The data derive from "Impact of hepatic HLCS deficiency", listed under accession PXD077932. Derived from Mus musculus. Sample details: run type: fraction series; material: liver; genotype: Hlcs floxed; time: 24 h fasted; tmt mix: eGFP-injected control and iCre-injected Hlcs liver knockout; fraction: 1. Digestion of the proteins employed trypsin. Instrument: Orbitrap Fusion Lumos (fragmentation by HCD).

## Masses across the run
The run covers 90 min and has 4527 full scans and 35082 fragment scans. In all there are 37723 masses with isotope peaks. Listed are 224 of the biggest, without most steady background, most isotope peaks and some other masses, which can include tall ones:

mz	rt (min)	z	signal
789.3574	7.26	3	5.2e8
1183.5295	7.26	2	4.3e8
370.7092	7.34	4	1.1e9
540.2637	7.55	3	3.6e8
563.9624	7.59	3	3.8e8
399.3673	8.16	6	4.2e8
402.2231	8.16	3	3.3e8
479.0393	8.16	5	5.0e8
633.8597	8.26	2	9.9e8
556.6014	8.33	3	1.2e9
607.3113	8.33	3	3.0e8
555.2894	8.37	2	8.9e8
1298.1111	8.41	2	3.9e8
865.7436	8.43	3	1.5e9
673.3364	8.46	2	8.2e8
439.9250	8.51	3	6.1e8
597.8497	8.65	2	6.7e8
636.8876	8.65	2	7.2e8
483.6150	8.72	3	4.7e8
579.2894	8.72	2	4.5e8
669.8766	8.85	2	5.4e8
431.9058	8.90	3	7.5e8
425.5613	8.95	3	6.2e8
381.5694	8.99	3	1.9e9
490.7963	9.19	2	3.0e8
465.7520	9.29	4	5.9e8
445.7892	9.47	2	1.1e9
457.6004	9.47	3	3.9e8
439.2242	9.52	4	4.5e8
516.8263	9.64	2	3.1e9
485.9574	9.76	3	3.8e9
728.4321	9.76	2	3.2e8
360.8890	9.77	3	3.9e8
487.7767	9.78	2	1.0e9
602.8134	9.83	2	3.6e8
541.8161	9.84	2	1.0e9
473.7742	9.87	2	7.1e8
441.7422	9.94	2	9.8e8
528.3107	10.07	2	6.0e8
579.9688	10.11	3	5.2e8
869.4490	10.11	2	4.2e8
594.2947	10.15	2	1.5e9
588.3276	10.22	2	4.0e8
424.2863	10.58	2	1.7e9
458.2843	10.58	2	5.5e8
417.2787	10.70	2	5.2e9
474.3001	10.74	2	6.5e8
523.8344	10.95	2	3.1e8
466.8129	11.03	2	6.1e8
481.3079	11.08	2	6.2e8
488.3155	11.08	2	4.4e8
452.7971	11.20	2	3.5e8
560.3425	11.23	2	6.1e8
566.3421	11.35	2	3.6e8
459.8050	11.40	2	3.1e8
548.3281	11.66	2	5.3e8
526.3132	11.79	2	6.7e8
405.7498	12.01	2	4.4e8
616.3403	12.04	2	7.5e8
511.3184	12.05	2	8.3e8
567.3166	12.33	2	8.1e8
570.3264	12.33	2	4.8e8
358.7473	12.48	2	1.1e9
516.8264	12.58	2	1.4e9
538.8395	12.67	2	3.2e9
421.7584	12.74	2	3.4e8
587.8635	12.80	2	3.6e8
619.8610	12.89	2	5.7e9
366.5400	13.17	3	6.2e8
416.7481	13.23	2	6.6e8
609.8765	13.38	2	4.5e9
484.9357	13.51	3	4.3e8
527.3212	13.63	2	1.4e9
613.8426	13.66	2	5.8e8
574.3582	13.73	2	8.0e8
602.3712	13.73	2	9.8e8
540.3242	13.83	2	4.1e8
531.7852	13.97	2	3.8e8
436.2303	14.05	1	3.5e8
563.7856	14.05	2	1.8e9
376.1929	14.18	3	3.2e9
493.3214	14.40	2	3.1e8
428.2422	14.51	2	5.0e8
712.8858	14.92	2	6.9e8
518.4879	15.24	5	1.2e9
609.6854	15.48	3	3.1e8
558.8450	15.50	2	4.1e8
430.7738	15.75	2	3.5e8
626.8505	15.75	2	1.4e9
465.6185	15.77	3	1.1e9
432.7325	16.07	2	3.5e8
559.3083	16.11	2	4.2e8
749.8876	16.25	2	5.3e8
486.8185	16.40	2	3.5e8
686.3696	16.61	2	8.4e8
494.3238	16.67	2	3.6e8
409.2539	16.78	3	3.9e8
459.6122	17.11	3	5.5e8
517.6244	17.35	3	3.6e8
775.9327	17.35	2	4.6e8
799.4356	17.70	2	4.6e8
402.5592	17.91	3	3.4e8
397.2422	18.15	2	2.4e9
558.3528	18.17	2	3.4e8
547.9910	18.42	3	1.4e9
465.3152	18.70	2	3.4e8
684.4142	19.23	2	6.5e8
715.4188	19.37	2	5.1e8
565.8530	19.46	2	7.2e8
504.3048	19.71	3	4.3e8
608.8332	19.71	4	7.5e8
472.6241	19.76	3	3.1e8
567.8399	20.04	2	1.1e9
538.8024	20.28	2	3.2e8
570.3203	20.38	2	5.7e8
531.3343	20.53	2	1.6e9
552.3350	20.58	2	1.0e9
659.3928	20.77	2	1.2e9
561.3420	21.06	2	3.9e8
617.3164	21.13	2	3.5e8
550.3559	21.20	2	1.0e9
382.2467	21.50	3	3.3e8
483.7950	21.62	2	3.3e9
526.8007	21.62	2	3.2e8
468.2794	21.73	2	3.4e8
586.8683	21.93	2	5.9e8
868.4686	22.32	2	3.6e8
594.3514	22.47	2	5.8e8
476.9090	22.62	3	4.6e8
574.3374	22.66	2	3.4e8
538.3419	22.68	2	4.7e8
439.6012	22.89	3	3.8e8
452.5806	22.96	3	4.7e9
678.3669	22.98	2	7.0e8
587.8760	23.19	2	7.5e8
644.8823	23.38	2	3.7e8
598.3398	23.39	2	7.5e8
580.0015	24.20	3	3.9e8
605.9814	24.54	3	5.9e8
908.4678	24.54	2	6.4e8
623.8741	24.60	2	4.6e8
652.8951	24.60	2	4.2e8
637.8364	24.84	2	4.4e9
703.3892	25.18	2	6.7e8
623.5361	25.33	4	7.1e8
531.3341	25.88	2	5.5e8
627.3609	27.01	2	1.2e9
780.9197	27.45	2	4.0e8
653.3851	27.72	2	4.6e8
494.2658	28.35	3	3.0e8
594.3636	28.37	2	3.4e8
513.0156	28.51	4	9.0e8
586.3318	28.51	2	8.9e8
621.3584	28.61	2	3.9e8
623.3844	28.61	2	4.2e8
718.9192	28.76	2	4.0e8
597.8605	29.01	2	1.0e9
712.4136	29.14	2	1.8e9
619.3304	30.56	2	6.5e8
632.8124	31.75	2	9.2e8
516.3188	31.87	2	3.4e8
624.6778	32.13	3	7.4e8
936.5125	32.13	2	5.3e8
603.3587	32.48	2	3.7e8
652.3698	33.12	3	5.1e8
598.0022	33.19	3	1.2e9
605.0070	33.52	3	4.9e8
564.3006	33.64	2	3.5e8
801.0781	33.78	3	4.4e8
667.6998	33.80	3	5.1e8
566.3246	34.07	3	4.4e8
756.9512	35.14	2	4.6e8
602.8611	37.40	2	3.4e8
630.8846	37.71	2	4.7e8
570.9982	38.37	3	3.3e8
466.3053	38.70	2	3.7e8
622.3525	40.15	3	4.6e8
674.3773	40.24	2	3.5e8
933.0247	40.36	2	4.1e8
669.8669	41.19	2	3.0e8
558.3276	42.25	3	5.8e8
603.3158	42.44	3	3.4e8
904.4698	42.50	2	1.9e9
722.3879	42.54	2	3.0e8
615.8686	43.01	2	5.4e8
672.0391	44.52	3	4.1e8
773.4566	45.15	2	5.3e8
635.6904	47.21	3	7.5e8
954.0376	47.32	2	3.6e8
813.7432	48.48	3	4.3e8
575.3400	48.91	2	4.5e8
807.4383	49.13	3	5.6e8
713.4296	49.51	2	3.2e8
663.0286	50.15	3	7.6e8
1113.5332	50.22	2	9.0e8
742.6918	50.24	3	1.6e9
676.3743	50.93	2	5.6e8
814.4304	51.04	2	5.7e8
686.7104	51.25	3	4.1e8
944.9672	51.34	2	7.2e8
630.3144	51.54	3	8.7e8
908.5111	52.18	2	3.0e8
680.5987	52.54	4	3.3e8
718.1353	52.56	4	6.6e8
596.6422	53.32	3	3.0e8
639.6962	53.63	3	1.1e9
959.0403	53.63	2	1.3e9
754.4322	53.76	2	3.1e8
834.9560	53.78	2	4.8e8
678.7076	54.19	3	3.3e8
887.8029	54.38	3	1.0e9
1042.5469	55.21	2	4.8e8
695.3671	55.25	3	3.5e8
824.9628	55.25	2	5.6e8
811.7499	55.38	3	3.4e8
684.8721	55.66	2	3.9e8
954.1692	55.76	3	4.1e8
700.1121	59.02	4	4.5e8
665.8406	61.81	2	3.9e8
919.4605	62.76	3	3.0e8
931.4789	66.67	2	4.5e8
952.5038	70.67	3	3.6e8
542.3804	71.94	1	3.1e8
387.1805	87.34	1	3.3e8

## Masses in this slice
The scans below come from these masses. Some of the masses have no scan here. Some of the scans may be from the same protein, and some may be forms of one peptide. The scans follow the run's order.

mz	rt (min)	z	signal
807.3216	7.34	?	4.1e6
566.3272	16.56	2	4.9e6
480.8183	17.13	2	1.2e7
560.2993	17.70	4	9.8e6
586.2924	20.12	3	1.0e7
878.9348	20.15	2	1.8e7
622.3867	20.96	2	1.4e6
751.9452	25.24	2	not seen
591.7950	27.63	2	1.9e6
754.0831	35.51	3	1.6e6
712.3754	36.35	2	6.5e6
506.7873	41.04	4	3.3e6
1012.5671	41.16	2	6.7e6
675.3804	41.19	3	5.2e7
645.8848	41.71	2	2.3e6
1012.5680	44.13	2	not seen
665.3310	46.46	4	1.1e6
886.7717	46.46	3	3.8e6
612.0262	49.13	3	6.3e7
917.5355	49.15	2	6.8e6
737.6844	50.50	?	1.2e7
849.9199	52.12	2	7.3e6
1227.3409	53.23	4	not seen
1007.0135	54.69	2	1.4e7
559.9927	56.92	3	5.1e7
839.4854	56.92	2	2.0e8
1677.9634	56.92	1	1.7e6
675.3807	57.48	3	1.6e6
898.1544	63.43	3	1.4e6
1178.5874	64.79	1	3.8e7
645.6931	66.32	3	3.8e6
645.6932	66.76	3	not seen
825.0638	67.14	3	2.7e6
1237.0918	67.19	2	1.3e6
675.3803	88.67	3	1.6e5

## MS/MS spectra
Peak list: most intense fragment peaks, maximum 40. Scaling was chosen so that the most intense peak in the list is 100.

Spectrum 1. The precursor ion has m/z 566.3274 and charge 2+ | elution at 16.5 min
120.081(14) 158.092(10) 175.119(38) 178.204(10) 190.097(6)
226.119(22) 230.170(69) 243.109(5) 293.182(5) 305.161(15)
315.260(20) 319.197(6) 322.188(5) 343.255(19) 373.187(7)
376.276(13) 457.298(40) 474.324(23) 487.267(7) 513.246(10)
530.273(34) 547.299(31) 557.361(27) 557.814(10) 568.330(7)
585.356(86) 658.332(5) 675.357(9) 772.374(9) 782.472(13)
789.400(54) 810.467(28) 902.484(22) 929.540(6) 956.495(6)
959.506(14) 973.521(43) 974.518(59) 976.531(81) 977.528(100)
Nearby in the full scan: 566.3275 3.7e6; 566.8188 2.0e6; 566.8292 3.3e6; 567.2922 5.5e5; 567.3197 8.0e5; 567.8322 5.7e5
Fragment assignments: 175.119 = y1 +R, 322.188 = y2 +F, 547.299 = y4 +PQ, 675.357 = y5 +Q, 789.400 = y6 +N, 343.255 = b1 +[TMT6plex]-I, 457.298 = b2 +N, 585.356 = b3 +Q, 810.467 = b5 +PQ, 158.092 = y1-NH3, 305.161 = y2-NH3, 530.273 = y4-NH3, 658.332 = y5-NH3, 772.374 = y6-NH3, 568.330 = b3-NH3, 315.260 = a1, 557.361 = a3, 782.472 = a5, 557.814 = prec-NH3^2+, 226.119 = QP internal, 243.109 = NQ internal, 373.187 = PQF internal, 120.081 = F immonium, 230.170 = intact tag
Suggested sequence: [TMT6plex]-INQPQFR (0.99)

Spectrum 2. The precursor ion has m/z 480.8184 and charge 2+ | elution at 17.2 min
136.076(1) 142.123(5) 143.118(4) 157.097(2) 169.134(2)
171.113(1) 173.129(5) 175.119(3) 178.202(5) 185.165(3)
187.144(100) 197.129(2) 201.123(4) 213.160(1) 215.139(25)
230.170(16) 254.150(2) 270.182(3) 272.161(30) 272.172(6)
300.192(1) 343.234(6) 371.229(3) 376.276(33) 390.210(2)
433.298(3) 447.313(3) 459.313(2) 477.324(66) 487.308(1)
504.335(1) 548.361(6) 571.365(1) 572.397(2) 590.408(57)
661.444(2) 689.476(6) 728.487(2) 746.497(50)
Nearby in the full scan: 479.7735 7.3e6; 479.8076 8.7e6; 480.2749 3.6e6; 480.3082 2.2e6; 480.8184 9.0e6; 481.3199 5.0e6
Fragment assignments: 376.276 = y1 +K[TMT6plex], 477.324 = y2 +T, 590.408 = y3 +I, 689.476 = y4 +V, 746.497 = y5 +G, 215.139 = b2 +TI, 272.161 = b3 +G, 371.229 = b4 +V, 459.313 = y2-H2O, 572.397 = y3-H2O, 728.487 = y5-H2O, 197.129 = b2-H2O, 254.150 = b3-H2O, 187.144 = a2, 343.234 = a4, 143.118 = IG-CO internal, 157.097 = GV internal, 171.113 = IG internal, 185.165 = VI-CO internal, 213.160 = VI internal, 270.182 = IGV internal, 230.170 = intact tag
Suggested sequence: TIGVITK[TMT6plex] (0.95)

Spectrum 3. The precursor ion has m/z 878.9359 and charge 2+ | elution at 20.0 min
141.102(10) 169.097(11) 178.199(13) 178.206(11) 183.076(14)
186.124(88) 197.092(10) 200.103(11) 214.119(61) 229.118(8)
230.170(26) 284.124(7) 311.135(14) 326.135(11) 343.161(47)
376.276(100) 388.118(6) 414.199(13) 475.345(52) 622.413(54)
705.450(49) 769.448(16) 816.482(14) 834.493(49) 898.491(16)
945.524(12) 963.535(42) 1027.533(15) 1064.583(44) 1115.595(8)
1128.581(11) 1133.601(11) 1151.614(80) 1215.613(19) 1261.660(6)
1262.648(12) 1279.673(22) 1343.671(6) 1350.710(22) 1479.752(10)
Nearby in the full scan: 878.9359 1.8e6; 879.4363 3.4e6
Fragment assignments: 376.276 = y1 +K[TMT6plex], 475.345 = y2 +V, 622.413 = y3 +F, 769.448 = y4 +M[Oxidation], 898.491 = y5 +E, 1027.533 = y6 +E, 1128.581 = y7 +T, 1215.613 = y8 +S, 1343.671 = y9 +Q, 214.119 = b2 +NV, 343.161 = b3 +E, 414.199 = b4 +A, 705.450 = y4-CH4SO, 834.493 = y5-CH4SO, 963.535 = y6-CH4SO, 1064.583 = y7-CH4SO, 1151.614 = y8-CH4SO, 1279.673 = y9-CH4SO, 1350.710 = y10-CH4SO, 1479.752 = y11-CH4SO, 197.092 = b2-NH3, 326.135 = b3-NH3, 186.124 = a2, 200.103 = AQ internal, 229.118 = VE internal, 230.170 = intact tag
Suggested sequence: NVEAQSTEEM[Oxidation]FVK[TMT6plex] (0.99)

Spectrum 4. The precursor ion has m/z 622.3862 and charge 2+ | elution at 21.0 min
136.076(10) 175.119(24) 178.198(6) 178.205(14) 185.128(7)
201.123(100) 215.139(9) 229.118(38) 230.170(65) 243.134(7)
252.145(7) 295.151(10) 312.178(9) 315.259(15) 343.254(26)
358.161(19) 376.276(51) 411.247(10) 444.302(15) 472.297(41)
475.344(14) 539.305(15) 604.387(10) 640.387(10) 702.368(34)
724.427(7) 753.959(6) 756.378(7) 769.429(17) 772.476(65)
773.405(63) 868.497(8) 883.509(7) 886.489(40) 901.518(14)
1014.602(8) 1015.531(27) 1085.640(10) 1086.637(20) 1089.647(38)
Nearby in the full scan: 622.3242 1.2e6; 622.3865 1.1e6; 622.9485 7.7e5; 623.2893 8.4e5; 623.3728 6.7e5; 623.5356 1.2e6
Fragment assignments: 376.276 = y1 +K[TMT6plex], 475.344 = y2 +V, 604.387 = y3 +E, 772.476 = y5 +PA, 901.518 = y6 +E, 343.254 = b1 +[TMT6plex]-L, 472.297 = b2 +E, 640.387 = b4 +PA, 769.429 = b5 +E, 868.497 = b6 +V, 883.509 = y6-H2O, 315.259 = a1, 444.302 = a2, 230.170 = intact tag
Suggested sequence: [TMT6plex]-LEPAEVK[TMT6plex] (0.99)

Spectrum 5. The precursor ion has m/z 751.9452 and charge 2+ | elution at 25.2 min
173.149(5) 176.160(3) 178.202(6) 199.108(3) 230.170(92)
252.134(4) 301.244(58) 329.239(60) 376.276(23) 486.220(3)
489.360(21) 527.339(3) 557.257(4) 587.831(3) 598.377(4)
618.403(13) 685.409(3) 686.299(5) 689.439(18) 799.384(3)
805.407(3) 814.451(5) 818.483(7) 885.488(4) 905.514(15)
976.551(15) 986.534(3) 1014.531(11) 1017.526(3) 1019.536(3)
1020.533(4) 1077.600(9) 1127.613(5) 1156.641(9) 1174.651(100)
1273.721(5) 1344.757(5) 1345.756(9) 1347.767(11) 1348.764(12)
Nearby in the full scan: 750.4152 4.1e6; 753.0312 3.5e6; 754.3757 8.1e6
Fragment assignments: 376.276 = y1 +K[TMT6plex], 489.360 = y2 +L, 618.403 = y3 +E, 689.439 = y4 +A, 818.483 = y5 +E, 905.514 = y6 +S, 976.551 = y7 +A, 1077.600 = y8 +T, 1174.651 = y9 +P, 587.831 = y9^2+, 329.239 = b1 +[TMT6plex]-V, 527.339 = b3 +PT, 598.377 = b4 +A, 685.409 = b5 +S, 814.451 = b6 +E, 885.488 = b7 +A, 1014.531 = b8 +E, 1127.613 = b9 +L, 1156.641 = y9-H2O, 301.244 = a1, 986.534 = a8, 199.108 = PT internal, 486.220 = PTASE internal, 557.257 = PTASEA internal, 230.170 = intact tag
Suggested sequence: [TMT6plex]-VPTASEAELK[TMT6plex] (0.99)

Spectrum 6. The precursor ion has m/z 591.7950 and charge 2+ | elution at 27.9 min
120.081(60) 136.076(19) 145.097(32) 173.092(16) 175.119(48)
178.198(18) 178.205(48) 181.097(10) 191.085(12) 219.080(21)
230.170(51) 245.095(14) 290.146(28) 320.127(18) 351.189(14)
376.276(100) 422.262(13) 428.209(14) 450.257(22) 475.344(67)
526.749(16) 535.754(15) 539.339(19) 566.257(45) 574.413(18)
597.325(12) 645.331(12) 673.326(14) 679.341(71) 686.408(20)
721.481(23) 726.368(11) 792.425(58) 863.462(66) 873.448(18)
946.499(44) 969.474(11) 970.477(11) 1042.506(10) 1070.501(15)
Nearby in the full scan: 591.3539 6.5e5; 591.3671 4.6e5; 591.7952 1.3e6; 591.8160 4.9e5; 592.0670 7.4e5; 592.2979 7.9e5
Fragment assignments: 175.119 = y1 +R, 290.146 = y2 +D, 566.257 = y4 +FE, 679.341 = y5 +L, 792.425 = y6 +L, 863.462 = y7 +A, 173.092 = b2 +TA, 320.127 = b3 +M[Oxidation], 946.499 = y8-CH4SO, 145.097 = a2, 120.081 = F immonium
Suggested sequence: TAM[Oxidation]ALLFEDR (0.99)

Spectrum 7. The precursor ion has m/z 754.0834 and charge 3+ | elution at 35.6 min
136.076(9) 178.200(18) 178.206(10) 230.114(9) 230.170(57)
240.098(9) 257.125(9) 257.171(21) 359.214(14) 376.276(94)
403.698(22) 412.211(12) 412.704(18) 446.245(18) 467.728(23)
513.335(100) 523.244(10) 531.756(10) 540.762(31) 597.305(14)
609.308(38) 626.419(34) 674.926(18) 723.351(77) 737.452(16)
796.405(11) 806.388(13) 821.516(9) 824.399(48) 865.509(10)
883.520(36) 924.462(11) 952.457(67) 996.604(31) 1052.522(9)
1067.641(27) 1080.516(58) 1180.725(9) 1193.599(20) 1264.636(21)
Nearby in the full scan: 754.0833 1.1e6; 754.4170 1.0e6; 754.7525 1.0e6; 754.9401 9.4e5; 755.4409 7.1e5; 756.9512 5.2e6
Fragment assignments: 376.276 = y1 +K[TMT6plex], 513.335 = y2 +H, 257.171 = y2^2+, 626.419 = y3 +L, 883.520 = y5 +EQ, 996.604 = y6 +L, 1067.641 = y7 +A, 1180.725 = y8 +L, 359.214 = b1 +[TMT6plex]-E, 446.245 = b2 +S, 609.308 = b3 +Y, 723.351 = b4 +N, 824.399 = b5 +T, 952.457 = b6 +Q, 1080.516 = b7 +Q, 1193.599 = b8 +L, 1264.636 = b9 +A, 737.452 = y4-NH3, 865.509 = y5-H2O, 806.388 = b5-H2O, 796.405 = a5, 924.462 = a6, 1052.522 = a7, 230.114 = TQ internal, 257.125 = QQ internal, 136.076 = Y immonium, 230.170 = intact tag
Suggested sequence: [TMT6plex]-ESYNTQQLALEQLHK[TMT6plex] (0.99)

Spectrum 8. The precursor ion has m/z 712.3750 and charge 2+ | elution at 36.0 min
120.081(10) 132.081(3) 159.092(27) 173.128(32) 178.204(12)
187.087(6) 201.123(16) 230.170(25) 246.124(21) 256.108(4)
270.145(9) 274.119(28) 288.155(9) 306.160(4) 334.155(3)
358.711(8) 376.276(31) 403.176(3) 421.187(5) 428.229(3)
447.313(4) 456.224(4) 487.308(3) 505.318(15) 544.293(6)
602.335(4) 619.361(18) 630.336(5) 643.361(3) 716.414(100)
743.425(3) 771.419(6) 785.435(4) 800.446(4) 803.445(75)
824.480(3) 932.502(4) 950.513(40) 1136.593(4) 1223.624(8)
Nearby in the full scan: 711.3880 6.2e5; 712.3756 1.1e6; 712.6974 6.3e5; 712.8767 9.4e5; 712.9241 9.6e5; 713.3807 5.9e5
Fragment assignments: 376.276 = y1 +K[TMT6plex], 505.318 = y2 +E, 619.361 = y3 +N, 716.414 = y4 +P, 803.445 = y5 +S, 950.513 = y6 +F, 1136.593 = y7 +W, 1223.624 = y8 +S, 201.123 = b2 +TV, 288.155 = b3 +S, 487.308 = y2-H2O, 602.335 = y3-NH3, 785.435 = y5-H2O, 932.502 = y6-H2O, 270.145 = b3-H2O, 456.224 = b4-H2O, 173.128 = a2, 246.124 = SW-CO internal, 256.108 = SW-H2O internal, 274.119 = SW internal, 306.160 = WF-CO internal, 334.155 = WF internal, 403.176 = SWF-H2O internal, 421.187 = SWF internal, 120.081 = F immonium, 159.092 = W immonium, 230.170 = intact tag
Suggested sequence: TVSWFSPNEK[TMT6plex] (0.99)

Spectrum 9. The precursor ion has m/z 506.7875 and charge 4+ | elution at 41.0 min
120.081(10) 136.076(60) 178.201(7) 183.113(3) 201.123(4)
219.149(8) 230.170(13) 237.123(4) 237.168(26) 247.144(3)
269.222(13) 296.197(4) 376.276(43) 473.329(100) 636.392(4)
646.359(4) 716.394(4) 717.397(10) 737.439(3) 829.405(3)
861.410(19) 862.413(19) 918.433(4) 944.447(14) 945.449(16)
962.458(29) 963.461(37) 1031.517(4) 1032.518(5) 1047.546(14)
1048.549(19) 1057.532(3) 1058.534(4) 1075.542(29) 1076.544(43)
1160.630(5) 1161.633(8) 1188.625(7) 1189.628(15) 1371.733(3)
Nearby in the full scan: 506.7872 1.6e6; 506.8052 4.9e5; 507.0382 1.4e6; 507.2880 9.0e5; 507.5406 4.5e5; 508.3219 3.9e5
Fragment assignments: 376.276 = y1 +K[TMT6plex], 473.329 = y2 +P, 237.168 = y2^2+, 636.392 = y3 +Y, 737.439 = y4 +T, 247.144 = b2 +FV, 861.410 = b7, 962.458 = b8 +T, 1075.542 = b9 +I, 1188.625 = b10 +I, 944.447 = b8-H2O, 1057.532 = b9-H2O, 219.149 = a2, 1047.546 = a9, 1160.630 = a10, 183.113 = VT-H2O internal, 201.123 = VT internal, 120.081 = F immonium, 136.076 = Y immonium, 230.170 = intact tag, 862.413 = b7 iso1, 945.449 = b8-H2O iso1, 1058.534 = b9-H2O iso1
Suggested sequence: FVVRDEDTIIVTYPK[TMT6plex] (0.99)

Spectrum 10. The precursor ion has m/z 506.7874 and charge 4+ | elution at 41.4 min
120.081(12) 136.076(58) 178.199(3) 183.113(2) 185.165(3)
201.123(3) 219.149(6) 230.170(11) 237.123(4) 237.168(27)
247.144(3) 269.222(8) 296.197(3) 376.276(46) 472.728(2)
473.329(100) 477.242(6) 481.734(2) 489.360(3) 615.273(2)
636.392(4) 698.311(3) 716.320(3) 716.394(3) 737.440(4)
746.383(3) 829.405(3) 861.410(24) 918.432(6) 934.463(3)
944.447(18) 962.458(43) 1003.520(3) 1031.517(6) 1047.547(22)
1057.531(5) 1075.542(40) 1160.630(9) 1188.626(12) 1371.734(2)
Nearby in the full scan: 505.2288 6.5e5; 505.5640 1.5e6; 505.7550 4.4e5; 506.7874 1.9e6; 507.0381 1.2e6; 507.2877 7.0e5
Same precursor as scan 9 and at about the same time. Shared peaks include that scan's b8, b9, b10, y1, y2, y2^2+, y3 and y4.
Fragment assignments: 376.276 = y1 +K[TMT6plex], 473.329 = y2 +P, 237.168 = y2^2+, 636.392 = y3 +Y, 737.440 = y4 +T, 247.144 = b2 +FV, 746.383 = b6, 861.410 = b7 +D, 962.458 = b8 +T, 481.734 = b8^2+, 1075.542 = b9 +I, 1188.626 = b10 +I, 944.447 = b8-H2O, 472.728 = b8-H2O^2+, 1057.531 = b9-H2O, 219.149 = a2, 934.463 = a8, 1047.547 = a9, 1160.630 = a10, 183.113 = VT-H2O internal, 201.123 = VT internal, 120.081 = F immonium, 136.076 = Y immonium, 230.170 = intact tag
Suggested sequence: FVVRDEDTIIVTYPK[TMT6plex] (0.99)

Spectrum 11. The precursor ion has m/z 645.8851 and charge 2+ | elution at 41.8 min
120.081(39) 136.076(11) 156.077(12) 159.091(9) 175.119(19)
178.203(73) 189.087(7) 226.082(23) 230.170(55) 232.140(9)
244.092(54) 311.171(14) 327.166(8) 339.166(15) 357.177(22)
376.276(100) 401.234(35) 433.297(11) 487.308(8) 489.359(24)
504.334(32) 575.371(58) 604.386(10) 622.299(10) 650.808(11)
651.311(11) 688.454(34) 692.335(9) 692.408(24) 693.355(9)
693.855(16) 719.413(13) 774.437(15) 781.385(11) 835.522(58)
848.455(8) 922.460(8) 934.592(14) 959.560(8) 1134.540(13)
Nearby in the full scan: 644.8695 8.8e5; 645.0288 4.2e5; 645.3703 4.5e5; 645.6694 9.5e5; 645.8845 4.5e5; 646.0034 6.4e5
Fragment assignments: 376.276 = y1 +K[TMT6plex], 504.334 = y2 +Q, 575.371 = y3 +A, 688.454 = y4 +L, 835.522 = y5 +F, 934.592 = y6 +V, 244.092 = b2 +EN, 357.177 = b3 +L, 487.308 = y2-NH3, 226.082 = b2-H2O, 339.166 = b3-H2O, 120.081 = F immonium, 230.170 = intact tag
Suggested sequence: ENLVFLAQK[TMT6plex] (0.99)

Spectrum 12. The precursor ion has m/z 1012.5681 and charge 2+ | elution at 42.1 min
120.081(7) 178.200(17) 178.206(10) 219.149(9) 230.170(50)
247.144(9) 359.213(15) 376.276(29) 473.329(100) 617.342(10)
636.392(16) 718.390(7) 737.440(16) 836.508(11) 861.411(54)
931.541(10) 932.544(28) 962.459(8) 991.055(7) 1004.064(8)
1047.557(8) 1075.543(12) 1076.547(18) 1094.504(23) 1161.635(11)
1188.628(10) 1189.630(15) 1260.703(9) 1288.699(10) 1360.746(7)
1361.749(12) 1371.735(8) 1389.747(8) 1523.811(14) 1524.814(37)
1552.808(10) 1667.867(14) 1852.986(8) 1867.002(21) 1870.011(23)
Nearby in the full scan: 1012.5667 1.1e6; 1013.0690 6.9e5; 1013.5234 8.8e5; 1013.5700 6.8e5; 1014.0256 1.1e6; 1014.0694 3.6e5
The same neutral mass as scan 9, in a different charge state. Recurring here: that scan's b7, b8, b9, b10, y1, y2, y3 and y4.
Fragment assignments: 376.276 = y1 +K[TMT6plex], 473.329 = y2 +P, 636.392 = y3 +Y, 737.440 = y4 +T, 836.508 = y5 +V, 247.144 = b2 +FV, 617.342 = b5 +VRD, 861.411 = b7 +ED, 962.459 = b8 +T, 1075.543 = b9 +I, 1188.628 = b10 +I, 219.149 = a2, 1004.064 = prec-NH3^2+, 120.081 = F immonium, 230.170 = intact tag
Suggested sequence: FVVRDEDTIIVTYPK[TMT6plex] (0.99)

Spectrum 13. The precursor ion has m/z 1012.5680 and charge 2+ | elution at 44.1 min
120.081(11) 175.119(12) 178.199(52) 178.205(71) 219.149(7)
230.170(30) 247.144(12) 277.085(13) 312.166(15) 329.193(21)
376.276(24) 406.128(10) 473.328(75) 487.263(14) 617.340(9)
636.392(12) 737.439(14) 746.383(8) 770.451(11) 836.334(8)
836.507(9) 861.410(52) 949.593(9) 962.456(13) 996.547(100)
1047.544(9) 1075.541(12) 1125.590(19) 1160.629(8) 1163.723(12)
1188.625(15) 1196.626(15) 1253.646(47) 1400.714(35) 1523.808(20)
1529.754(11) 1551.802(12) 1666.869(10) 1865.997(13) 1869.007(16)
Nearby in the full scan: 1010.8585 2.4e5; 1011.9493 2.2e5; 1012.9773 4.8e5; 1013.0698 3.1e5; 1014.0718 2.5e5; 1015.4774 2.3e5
Same precursor as scan 12, but 2 min later. Shared peaks include that scan's b8, b9, b10, y1, y2, y3, y4 and y5.
Fragment assignments: 376.276 = y1 +K[TMT6plex], 473.328 = y2 +P, 636.392 = y3 +Y, 737.439 = y4 +T, 836.507 = y5 +V, 949.593 = y6 +I, 1163.723 = y8 +TI, 247.144 = b2 +FV, 617.340 = b5 +VRD, 746.383 = b6 +E, 861.410 = b7 +D, 962.456 = b8 +T, 1075.541 = b9 +I, 1188.625 = b10 +I, 1551.802 = b13 +VTY, 219.149 = a2, 1047.544 = a9, 1160.629 = a10, 1523.808 = a13, 120.081 = F immonium, 230.170 = intact tag
Suggested sequence: FVVRDEDTIIVTYPK[TMT6plex] (0.99)

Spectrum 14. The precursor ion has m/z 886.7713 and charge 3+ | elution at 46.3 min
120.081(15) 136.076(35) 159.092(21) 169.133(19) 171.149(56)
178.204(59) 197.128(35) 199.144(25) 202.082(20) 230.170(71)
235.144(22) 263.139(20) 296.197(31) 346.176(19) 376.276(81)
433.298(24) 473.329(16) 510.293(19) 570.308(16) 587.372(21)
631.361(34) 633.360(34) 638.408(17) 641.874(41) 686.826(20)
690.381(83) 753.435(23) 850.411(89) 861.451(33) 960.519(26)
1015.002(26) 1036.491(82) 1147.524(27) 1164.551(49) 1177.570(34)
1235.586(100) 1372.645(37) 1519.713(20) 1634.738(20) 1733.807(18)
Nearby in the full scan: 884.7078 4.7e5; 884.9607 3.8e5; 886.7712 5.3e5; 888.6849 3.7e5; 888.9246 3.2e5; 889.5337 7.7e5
Fragment assignments: 376.276 = y1 +K[TMT6plex], 633.360 = y3 +PC[Carbamidomethyl], 690.381 = y4 +G, 850.411 = y5 +C[Carbamidomethyl], 1036.491 = y6 +W, 1164.551 = y7 +Q, 1235.586 = y8 +A, 1372.645 = y9 +H, 686.826 = y9^2+, 1519.713 = y10 +F, 1634.738 = y11 +D, 1733.807 = y12 +V, 1015.002 = y15^2+ +PVV, 199.144 = b2 +VV, 1147.524 = y7-NH3, 171.149 = a2, 169.133 = PV-CO internal, 197.128 = PV internal, 202.082 = NS internal, 296.197 = PVV internal, 510.293 = PVVVD internal, 120.081 = F immonium, 159.092 = W immonium, 230.170 = intact tag
Suggested sequence: VVNSETPVVVDFHAQWC[Carbamidomethyl]GPC[Carbamidomethyl]K[TMT6plex] (0.99)

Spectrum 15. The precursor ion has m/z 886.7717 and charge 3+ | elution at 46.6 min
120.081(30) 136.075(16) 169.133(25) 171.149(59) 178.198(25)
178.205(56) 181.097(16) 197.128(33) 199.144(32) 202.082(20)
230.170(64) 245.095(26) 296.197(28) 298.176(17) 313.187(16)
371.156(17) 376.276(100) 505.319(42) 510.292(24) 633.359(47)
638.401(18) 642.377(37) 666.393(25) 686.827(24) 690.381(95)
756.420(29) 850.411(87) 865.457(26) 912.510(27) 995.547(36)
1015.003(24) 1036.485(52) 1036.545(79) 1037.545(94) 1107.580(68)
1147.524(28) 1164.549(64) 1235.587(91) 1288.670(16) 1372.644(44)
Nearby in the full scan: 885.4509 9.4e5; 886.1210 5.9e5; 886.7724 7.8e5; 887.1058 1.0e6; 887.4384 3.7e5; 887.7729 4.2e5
Same precursor as scan 14 and at about the same time. Recurring here: that scan's y4, y5, y6, y7, y8, y9, y9^2+ and y15^2+.
Fragment assignments: 376.276 = y1 +K[TMT6plex], 633.359 = y3 +PC[Carbamidomethyl], 690.381 = y4 +G, 850.411 = y5 +C[Carbamidomethyl], 1036.485 = y6 +W, 1164.549 = y7 +Q, 1235.587 = y8 +A, 1372.644 = y9 +H, 686.827 = y9^2+, 1015.003 = y15^2+, 199.144 = b2 +VV, 313.187 = b3 +N, 1147.524 = y7-NH3, 171.149 = a2, 169.133 = PV-CO internal, 197.128 = PV internal, 202.082 = NS internal, 296.197 = PVV internal, 298.176 = TPV internal, 510.292 = PVVVD internal, 120.081 = F immonium, 230.170 = intact tag
Suggested sequence: VVNSETPVVVDFHAQWC[Carbamidomethyl]GPC[Carbamidomethyl]K[TMT6plex] (0.99)

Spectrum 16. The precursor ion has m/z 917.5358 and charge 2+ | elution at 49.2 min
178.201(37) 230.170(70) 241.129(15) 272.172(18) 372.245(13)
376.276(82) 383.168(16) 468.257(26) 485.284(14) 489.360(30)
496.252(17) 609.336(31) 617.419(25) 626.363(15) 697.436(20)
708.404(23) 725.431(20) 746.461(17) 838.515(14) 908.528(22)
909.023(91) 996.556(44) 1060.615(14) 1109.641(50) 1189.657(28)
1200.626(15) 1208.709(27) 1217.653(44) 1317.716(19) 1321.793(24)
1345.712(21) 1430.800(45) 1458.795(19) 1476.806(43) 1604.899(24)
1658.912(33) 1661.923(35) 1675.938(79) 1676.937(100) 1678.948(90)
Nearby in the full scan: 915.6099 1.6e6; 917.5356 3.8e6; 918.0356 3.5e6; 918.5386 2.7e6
Fragment assignments: 376.276 = y1 +K[TMT6plex], 489.360 = y2 +L, 617.419 = y3 +Q, 746.461 = y4 +E, 996.556 = y6 +SY, 1109.641 = y7 +L, 1208.709 = y8 +V, 1321.793 = y9 +L, 626.363 = b5, 725.431 = b6 +V, 838.515 = b7 +L, 1217.653 = b10 +SYE, 609.336 = b10^2+, 1345.712 = b11 +Q, 1458.795 = b12 +L, 383.168 = b3-NH3, 496.252 = b4-NH3, 708.404 = b6-NH3, 1200.626 = b10-NH3, 697.436 = a6, 1189.657 = a10, 1317.716 = a11, 1430.800 = a12, 908.528 = prec-H2O^2+, 909.023 = prec-NH3^2+, 230.170 = intact tag
Suggested sequence: RENILVLSYEQLK[TMT6plex] (0.99)

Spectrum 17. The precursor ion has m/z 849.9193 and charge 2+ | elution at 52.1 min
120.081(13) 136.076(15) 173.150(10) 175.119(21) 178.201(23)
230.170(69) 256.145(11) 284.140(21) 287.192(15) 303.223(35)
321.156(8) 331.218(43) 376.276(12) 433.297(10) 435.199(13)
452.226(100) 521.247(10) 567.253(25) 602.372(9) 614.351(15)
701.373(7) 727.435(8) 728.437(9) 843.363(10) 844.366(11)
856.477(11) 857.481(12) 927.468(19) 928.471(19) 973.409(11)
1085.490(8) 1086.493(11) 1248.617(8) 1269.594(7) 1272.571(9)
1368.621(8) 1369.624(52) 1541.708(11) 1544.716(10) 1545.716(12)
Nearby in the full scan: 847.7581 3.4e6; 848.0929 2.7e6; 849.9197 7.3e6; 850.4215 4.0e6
Fragment assignments: 175.119 = y1 +R, 452.226 = y3 +NY, 567.253 = y4 +N[Deamidated], 843.363 = y6 +FE, 1085.490 = y8 +IE, 1368.621 = y10 +PW, 331.218 = b1 +[TMT6plex]-T, 614.351 = b3 +PW, 727.435 = b4 +I, 856.477 = b5 +E, 321.156 = y2-NH3, 435.199 = y3-NH3, 303.223 = a1, 256.145 = PW-CO internal, 284.140 = PW internal, 120.081 = F immonium, 136.076 = Y immonium, 230.170 = intact tag, 844.366 = y6 iso1, 857.481 = b5 iso1
Suggested sequence: [TMT6plex]-TPWIEFEN[Deamidated]NYR (0.99)

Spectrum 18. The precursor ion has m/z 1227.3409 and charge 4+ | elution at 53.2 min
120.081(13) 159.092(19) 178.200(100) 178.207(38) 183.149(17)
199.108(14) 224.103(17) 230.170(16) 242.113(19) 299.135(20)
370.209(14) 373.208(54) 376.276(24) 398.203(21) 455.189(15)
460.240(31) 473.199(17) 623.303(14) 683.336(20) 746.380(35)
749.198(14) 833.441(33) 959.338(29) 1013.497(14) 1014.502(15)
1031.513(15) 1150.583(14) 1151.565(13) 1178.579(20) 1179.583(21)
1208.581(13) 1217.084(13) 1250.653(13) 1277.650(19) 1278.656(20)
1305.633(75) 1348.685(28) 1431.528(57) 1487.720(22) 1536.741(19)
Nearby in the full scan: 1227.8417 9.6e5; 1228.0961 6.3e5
Fragment assignments: none made
Suggested sequence: no confident match

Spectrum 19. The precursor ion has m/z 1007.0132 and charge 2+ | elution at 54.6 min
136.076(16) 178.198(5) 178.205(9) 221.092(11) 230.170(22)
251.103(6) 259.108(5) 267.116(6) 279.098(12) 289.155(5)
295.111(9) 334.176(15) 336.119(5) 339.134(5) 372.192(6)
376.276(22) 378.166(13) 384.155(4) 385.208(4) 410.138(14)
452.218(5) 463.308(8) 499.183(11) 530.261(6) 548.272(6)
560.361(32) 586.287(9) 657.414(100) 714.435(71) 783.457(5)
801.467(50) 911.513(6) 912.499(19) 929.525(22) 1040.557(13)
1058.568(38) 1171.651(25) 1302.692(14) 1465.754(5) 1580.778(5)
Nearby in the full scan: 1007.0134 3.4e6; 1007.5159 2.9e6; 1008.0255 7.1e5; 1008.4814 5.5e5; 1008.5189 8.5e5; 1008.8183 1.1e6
Fragment assignments: 372.192 = y3-H2O, 136.076 = Y immonium, 230.170 = intact tag
Suggested sequence: [TMT6plex]-ETAFDILQYSEPQSR (0.60); alternatively [TMT6plex]-QASFYPDVSEEVRTR (0.15); alternatively another sequence or form (0.25)
The evidence is split between these peptides.

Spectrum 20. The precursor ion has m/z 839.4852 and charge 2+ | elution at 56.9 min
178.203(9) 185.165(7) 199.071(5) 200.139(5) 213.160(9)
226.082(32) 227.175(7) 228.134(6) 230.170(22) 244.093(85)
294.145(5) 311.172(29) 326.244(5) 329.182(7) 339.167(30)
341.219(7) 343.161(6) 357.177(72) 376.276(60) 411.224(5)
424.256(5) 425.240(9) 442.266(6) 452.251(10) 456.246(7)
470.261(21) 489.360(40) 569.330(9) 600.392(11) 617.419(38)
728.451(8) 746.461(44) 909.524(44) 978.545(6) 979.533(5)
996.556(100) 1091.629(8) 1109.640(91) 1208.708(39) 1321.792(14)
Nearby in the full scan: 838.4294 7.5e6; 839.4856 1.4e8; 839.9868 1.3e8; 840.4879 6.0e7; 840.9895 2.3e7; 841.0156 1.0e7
Relative to scan 16, this peptide measures about 156.10 Da lighter. Recurring here: that scan's y1, y2, y3, y4, y6, y7, y8 and y9. Moved by the same mass: that scan's b5 to 470.261 (b4 here), b6 to 569.330 (b5 here).
Fragment assignments: 376.276 = y1 +K[TMT6plex], 489.360 = y2 +L, 617.419 = y3 +Q, 746.461 = y4 +E, 909.524 = y5 +Y, 996.556 = y6 +S, 1109.640 = y7 +L, 1208.708 = y8 +V, 1321.792 = y9 +L, 244.093 = b2 +EN, 357.177 = b3 +I, 470.261 = b4 +L, 569.330 = b5 +V, 600.392 = y3-NH3, 728.451 = y4-H2O, 978.545 = y6-H2O, 979.533 = y6-NH3, 1091.629 = y7-H2O, 226.082 = b2-H2O, 339.167 = b3-H2O, 452.251 = b4-H2O, 329.182 = a3, 442.266 = a4, 185.165 = LV-CO internal, 200.139 = NI-CO internal, 213.160 = LV internal, 227.175 = IL internal, 228.134 = NI internal, 326.244 = ILV internal, 341.219 = NIL internal, 230.170 = intact tag
Suggested sequence: ENILVLSYEQLK[TMT6plex] (0.99)

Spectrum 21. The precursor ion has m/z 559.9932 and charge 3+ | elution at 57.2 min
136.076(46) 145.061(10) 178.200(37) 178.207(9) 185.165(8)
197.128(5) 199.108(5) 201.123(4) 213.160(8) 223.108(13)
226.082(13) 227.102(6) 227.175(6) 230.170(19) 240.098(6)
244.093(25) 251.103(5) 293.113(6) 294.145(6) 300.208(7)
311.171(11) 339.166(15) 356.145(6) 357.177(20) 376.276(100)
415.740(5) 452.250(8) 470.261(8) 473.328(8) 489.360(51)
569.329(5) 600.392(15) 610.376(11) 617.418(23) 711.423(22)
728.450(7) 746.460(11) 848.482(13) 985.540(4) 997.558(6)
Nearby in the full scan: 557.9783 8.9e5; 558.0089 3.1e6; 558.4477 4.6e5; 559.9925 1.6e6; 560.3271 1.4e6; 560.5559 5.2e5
Same neutral mass as scan 20, at another charge and at about the same time. Recurring here: scan 20's b2, b3, b4, b5, y1, y2, y3 and y4.
Fragment assignments: 376.276 = y1 +K[TMT6plex], 489.360 = y2 +L, 617.418 = y3 +Q, 746.460 = y4 +E, 244.093 = b2 +EN, 357.177 = b3 +I, 470.261 = b4 +L, 569.329 = b5 +V, 600.392 = y3-NH3, 728.450 = y4-H2O, 226.082 = b2-H2O, 339.166 = b3-H2O, 452.250 = b4-H2O, 185.165 = LV-CO internal, 201.123 = LS internal, 213.160 = LV internal, 223.108 = SY-CO internal, 227.175 = IL internal, 251.103 = SY internal, 293.113 = YE internal, 136.076 = Y immonium, 230.170 = intact tag
Suggested sequence: ENILVLSYEQLK[TMT6plex] (0.99)

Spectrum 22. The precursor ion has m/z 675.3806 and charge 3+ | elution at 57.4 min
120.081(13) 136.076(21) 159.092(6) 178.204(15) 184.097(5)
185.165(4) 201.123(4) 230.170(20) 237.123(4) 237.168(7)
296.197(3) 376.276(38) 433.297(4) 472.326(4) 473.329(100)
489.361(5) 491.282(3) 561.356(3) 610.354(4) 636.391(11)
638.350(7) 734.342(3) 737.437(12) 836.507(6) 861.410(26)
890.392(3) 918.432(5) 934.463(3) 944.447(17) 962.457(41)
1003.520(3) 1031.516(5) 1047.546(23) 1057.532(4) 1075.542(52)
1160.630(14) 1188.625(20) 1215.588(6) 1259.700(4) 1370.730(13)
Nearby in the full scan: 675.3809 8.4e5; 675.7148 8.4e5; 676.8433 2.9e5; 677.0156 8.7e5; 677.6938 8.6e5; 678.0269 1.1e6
Same neutral mass as scan 10, at another charge, but 16 min later. Shared peaks include scan 10's b8, b9, b10, y1, y2, y2^2+, y3 and y4.
Fragment assignments: 376.276 = y1 +K[TMT6plex], 473.329 = y2 +P, 237.168 = y2^2+, 636.391 = y3 +Y, 737.437 = y4 +T, 836.507 = y5 +V, 861.410 = b7, 962.457 = b8 +T, 1075.542 = b9 +I, 1188.625 = b10 +I, 944.447 = b8-H2O, 1057.532 = b9-H2O, 1370.730 = b12-H2O, 934.463 = a8, 1047.546 = a9, 1160.630 = a10, 201.123 = VT internal, 120.081 = F immonium, 136.076 = Y immonium, 230.170 = intact tag
Suggested sequence: FVVRDEDTIIVTYPK[TMT6plex] (0.99)

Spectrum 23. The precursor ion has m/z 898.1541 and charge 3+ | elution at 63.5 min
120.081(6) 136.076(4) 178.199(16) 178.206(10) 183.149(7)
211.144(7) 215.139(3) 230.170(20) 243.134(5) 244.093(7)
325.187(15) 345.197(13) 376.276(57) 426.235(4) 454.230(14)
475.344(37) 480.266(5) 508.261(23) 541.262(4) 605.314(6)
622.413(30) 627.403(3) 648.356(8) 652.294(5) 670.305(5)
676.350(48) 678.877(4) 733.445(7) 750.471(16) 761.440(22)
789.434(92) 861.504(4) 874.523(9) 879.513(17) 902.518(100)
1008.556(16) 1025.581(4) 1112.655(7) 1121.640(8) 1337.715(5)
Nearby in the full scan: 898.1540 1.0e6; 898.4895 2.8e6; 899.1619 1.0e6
Fragment assignments: 376.276 = y1 +K[TMT6plex], 475.344 = y2 +V, 622.413 = y3 +F, 750.471 = y4 +Q, 879.513 = y5 +E, 1008.556 = y6 +E, 1121.640 = y7 +L, 1337.715 = y9 +SE, 345.197 = b1 +[TMT6plex]-D, 508.261 = b2 +Y, 605.314 = b3 +P, 676.350 = b4 +A, 789.434 = b5 +L, 902.518 = b6 +L, 1112.655 = b8 +PL, 733.445 = y4-NH3, 861.504 = y5-H2O, 480.266 = a2, 648.356 = a4, 761.440 = a5, 874.523 = a6, 183.149 = LP-CO internal, 211.144 = LP internal, 215.139 = EL-CO internal, 243.134 = EL internal, 244.093 = NE internal, 325.187 = PLN internal, 454.230 = PLNE internal, 541.262 = PLNES internal, 670.305 = PLNESE internal, 120.081 = F immonium, 136.076 = Y immonium, 230.170 = intact tag
Suggested sequence: [TMT6plex]-DYPALLPLNESELEEQFVK[TMT6plex] (0.99)

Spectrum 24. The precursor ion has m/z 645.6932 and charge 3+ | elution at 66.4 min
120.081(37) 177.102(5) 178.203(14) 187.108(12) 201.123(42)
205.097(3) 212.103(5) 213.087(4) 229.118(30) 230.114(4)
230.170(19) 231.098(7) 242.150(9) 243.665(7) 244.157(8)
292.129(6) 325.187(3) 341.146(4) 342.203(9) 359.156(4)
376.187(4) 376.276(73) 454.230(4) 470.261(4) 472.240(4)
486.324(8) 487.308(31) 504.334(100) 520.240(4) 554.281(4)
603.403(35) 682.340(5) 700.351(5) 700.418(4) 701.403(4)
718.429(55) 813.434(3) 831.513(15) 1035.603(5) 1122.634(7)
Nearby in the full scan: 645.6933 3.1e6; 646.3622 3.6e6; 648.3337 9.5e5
Fragment assignments: 376.276 = y1 +K[TMT6plex], 504.334 = y2 +Q, 603.403 = y3 +V, 718.429 = y4 +D, 831.513 = y5 +L, 1035.603 = y7 +GF, 1122.634 = y8 +S, 229.118 = b2 +DL, 342.203 = b3 +L, 470.261 = b4 +Q, 700.351 = b6 +TE, 813.434 = b7 +L, 486.324 = y2-H2O, 487.308 = y2-NH3, 244.157 = y2-NH3^2+, 700.418 = y4-H2O, 701.403 = y4-NH3, 554.281 = b5-NH3, 682.340 = b6-H2O, 201.123 = a2, 177.102 = GF-CO internal, 205.097 = GF internal, 212.103 = QT-H2O internal, 213.087 = TE-H2O internal, 230.114 = QT internal, 231.098 = TE internal, 242.150 = LQ internal, 292.129 = SGF internal, 341.146 = QTE-H2O internal, 359.156 = QTE internal, 376.187 = FLD internal, 472.240 = LQTE internal, 120.081 = F immonium, 230.170 = intact tag
Suggested sequence: DLLQTELSGFLDVQK[TMT6plex] (0.99)

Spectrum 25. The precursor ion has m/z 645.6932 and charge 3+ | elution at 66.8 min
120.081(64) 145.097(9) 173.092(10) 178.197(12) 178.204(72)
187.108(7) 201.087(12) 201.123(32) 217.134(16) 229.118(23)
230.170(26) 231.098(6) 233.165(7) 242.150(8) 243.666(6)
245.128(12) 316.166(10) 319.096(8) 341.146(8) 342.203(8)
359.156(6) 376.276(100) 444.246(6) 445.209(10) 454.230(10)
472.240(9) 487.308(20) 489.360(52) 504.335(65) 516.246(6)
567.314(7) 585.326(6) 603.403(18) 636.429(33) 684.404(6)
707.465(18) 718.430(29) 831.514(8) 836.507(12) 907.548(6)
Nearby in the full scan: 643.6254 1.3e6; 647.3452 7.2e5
Same precursor as scan 24 and at about the same time. Recurring here: scan 24's b2, b3, y1, y2, y3, y4 and y5.
Fragment assignments: 376.276 = y1 +K[TMT6plex], 504.335 = y2 +Q, 603.403 = y3 +V, 718.430 = y4 +D, 831.514 = y5 +L, 229.118 = b2 +DL, 342.203 = b3 +L, 487.308 = y2-NH3, 201.123 = a2, 231.098 = TE internal, 242.150 = LQ internal, 341.146 = QTE-H2O internal, 359.156 = QTE internal, 472.240 = LQTE internal, 120.081 = F immonium, 230.170 = intact tag
Suggested sequence: DLLQTELSGFLDVQK[TMT6plex] (0.99)

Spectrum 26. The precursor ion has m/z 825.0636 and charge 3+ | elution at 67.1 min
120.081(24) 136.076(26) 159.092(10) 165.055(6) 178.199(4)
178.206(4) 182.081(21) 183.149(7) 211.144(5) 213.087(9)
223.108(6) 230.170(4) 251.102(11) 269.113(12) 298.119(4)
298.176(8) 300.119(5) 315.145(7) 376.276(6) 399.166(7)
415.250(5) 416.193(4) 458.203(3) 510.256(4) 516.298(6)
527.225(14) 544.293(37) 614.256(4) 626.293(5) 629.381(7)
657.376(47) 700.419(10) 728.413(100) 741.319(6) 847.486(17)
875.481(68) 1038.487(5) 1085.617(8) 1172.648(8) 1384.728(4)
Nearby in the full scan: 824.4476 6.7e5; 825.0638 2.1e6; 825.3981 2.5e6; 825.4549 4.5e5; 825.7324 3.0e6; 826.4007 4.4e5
Fragment assignments: 182.081 = y1 +Y, 269.113 = y2 +S, 415.250 = b2 +[TMT6plex]-GQ, 544.293 = b3 +E, 657.376 = b4 +L, 728.413 = b5 +A, 875.481 = b6 +F, 1085.617 = b8 +PL, 1172.648 = b9 +S, 1384.728 = b11 +PD, 251.102 = y2-H2O, 516.298 = a3, 629.381 = a4, 700.419 = a5, 847.486 = a6, 183.149 = PL-CO internal, 211.144 = PL internal, 213.087 = PD internal, 298.176 = PLS internal, 300.119 = SPD internal, 315.145 = WQ internal, 399.166 = PDW internal, 510.256 = PLSPD internal, 527.225 = PDWQ internal, 626.293 = PDWQV internal, 741.319 = PDWQVD internal, 120.081 = F immonium, 136.076 = Y immonium, 159.092 = W immonium, 230.170 = intact tag
Suggested sequence: [TMT6plex]-GQELAFPLSPDWQVDYESY (0.99)

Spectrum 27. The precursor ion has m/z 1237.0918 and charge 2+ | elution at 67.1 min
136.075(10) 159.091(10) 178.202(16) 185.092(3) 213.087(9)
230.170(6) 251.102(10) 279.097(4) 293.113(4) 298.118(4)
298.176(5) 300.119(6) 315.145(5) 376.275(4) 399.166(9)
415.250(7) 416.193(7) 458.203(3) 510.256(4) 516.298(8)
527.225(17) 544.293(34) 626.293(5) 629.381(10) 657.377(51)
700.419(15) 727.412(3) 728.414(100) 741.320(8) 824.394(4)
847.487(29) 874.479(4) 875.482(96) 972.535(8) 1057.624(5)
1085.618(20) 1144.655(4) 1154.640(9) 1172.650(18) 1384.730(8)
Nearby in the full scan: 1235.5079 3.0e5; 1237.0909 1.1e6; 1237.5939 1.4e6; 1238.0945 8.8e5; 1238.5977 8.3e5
Same neutral mass as scan 26, in a different charge state and at about the same time. Shared peaks include scan 26's b2, b3, b4, b5, b6, b8, b9 and b11.
Fragment assignments: 415.250 = b2 +[TMT6plex]-GQ, 544.293 = b3 +E, 657.377 = b4 +L, 728.414 = b5 +A, 875.482 = b6 +F, 972.535 = b7 +P, 1085.618 = b8 +L, 1172.650 = b9 +S, 1384.730 = b11 +PD, 251.102 = y2-H2O, 1154.640 = b9-H2O, 516.298 = a3, 629.381 = a4, 700.419 = a5, 847.487 = a6, 1057.624 = a8, 1144.655 = a9, 185.092 = SP internal, 213.087 = PD internal, 279.097 = DY internal, 293.113 = YE internal, 298.176 = PLS internal, 300.119 = SPD internal, 315.145 = WQ internal, 399.166 = PDW internal, 510.256 = PLSPD internal, 527.225 = PDWQ internal, 626.293 = PDWQV internal, 741.320 = PDWQVD internal, 136.075 = Y immonium, 159.091 = W immonium, 230.170 = intact tag
Suggested sequence: [TMT6plex]-GQELAFPLSPDWQVDYESY (0.99)

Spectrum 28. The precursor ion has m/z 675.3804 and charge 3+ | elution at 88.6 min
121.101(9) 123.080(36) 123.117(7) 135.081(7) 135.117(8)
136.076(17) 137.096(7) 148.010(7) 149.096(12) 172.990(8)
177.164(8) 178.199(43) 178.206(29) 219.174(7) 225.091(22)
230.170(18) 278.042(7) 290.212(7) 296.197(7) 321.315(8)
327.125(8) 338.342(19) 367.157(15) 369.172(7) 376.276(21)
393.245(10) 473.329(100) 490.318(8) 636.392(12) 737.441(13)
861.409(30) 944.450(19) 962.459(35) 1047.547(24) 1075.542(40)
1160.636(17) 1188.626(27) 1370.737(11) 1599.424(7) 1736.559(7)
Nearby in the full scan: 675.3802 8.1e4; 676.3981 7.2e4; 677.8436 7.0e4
Same precursor as scan 22, but 31 min later. Shared peaks include that scan's b7, b8, b9, b10, y1, y2, y3 and y4.
Fragment assignments: 376.276 = y1 +K[TMT6plex], 473.329 = y2 +P, 636.392 = y3 +Y, 737.441 = y4 +T, 861.409 = b7, 962.459 = b8 +T, 1075.542 = b9 +I, 1188.626 = b10 +I, 944.450 = b8-H2O, 1370.737 = b12-H2O, 1047.547 = a9, 1160.636 = a10, 136.076 = Y immonium, 230.170 = intact tag
Suggested sequence: FVVRDEDTIIVTYPK[TMT6plex] (0.99)

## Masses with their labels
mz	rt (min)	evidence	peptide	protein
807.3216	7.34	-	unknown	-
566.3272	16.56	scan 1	[TMT6plex]-INQPQFR	Eef1g
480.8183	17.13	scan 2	TIGVITK[TMT6plex]	Dnm2 (or a close relative)
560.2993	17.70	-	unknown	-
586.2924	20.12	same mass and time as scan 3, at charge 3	NVEAQSTEEM[Oxidation]FVK[TMT6plex]	Cd47
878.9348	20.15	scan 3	NVEAQSTEEM[Oxidation]FVK[TMT6plex]	Cd47
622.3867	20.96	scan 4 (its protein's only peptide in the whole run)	[TMT6plex]-LEPAEVK[TMT6plex]	Mtus1 (rests on one peptide)
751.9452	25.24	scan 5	[TMT6plex]-VPTASEAELK[TMT6plex]	St3gal5
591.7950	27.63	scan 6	TAM[Oxidation]ALLFEDR	St3gal5
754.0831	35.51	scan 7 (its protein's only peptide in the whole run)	[TMT6plex]-ESYNTQQLALEQLHK[TMT6plex]	Itsn2 (rests on one peptide)
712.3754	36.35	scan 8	TVSWFSPNEK[TMT6plex]	Cd47
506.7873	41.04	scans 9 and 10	FVVRDEDTIIVTYPK[TMT6plex]	Sult2a8
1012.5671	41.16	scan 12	FVVRDEDTIIVTYPK[TMT6plex]	Sult2a8
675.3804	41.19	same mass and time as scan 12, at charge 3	FVVRDEDTIIVTYPK[TMT6plex]	Sult2a8
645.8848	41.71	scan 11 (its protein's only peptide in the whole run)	ENLVFLAQK[TMT6plex]	Stat5a (or a close relative) (rests on one peptide)
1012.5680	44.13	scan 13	FVVRDEDTIIVTYPK[TMT6plex]	Sult2a8
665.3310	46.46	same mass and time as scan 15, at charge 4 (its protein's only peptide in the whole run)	VVNSETPVVVDFHAQWC[Carbamidomethyl]GPC[Carbamidomethyl]K[TMT6plex]	Txn2 (rests on one peptide)
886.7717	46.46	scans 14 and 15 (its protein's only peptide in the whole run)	VVNSETPVVVDFHAQWC[Carbamidomethyl]GPC[Carbamidomethyl]K[TMT6plex]	Txn2 (rests on one peptide)
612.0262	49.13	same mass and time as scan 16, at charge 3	RENILVLSYEQLK[TMT6plex]	Sult2a8
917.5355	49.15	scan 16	RENILVLSYEQLK[TMT6plex]	Sult2a8
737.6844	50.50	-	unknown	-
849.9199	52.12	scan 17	[TMT6plex]-TPWIEFEN[Deamidated]NYR	Sult2a8
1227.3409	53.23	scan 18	unknown	-
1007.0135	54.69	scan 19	[TMT6plex]-ETAFDILQYSEPQSR (uncertain)	St3gal5, if the peptide is right
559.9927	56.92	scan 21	ENILVLSYEQLK[TMT6plex]	Sult2a8
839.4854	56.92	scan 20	ENILVLSYEQLK[TMT6plex]	Sult2a8
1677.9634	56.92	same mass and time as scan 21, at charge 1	ENILVLSYEQLK[TMT6plex]	Sult2a8
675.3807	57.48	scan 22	FVVRDEDTIIVTYPK[TMT6plex]	Sult2a8
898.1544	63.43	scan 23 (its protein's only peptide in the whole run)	[TMT6plex]-DYPALLPLNESELEEQFVK[TMT6plex]	Mtrfr (rests on one peptide)
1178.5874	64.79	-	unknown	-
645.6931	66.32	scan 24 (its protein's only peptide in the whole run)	DLLQTELSGFLDVQK[TMT6plex]	S100a1 (rests on one peptide)
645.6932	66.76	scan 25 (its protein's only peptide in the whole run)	DLLQTELSGFLDVQK[TMT6plex]	S100a1 (rests on one peptide)
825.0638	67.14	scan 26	[TMT6plex]-GQELAFPLSPDWQVDYESY	Eef1g
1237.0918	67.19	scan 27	[TMT6plex]-GQELAFPLSPDWQVDYESY	Eef1g
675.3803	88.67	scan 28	FVVRDEDTIIVTYPK[TMT6plex]	Sult2a8

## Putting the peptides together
- Scans 1, 26 and 27: 2 peptides of Elongation factor 1-gamma (Eef1g, Q9D8N0). These scans cover residues 195-201 and 379-397 of its 437 residues.
- Scans 3 and 8: 2 peptides of Leukocyte surface antigen CD47 (Cd47, Q61735). These scans cover residues 45-57 and 131-140 of its 303 residues.
- Scans 5 and 6: 2 peptides of Lactosylceramide alpha-2,3-sialyltransferase (St3gal5, O88829). These scans cover residues 126-135 and 147-156 of its 414 residues. Scan 19 may belong here too.
- Scans 9, 10, 12, 13, 16, 17, 20, 21, 22 and 28: 4 peptides of Sulfotransferase 2A8 (Sult2a8, Q8BGL3). These scans cover residues 30-44, 75-85 and 176-188 of its 282 residues.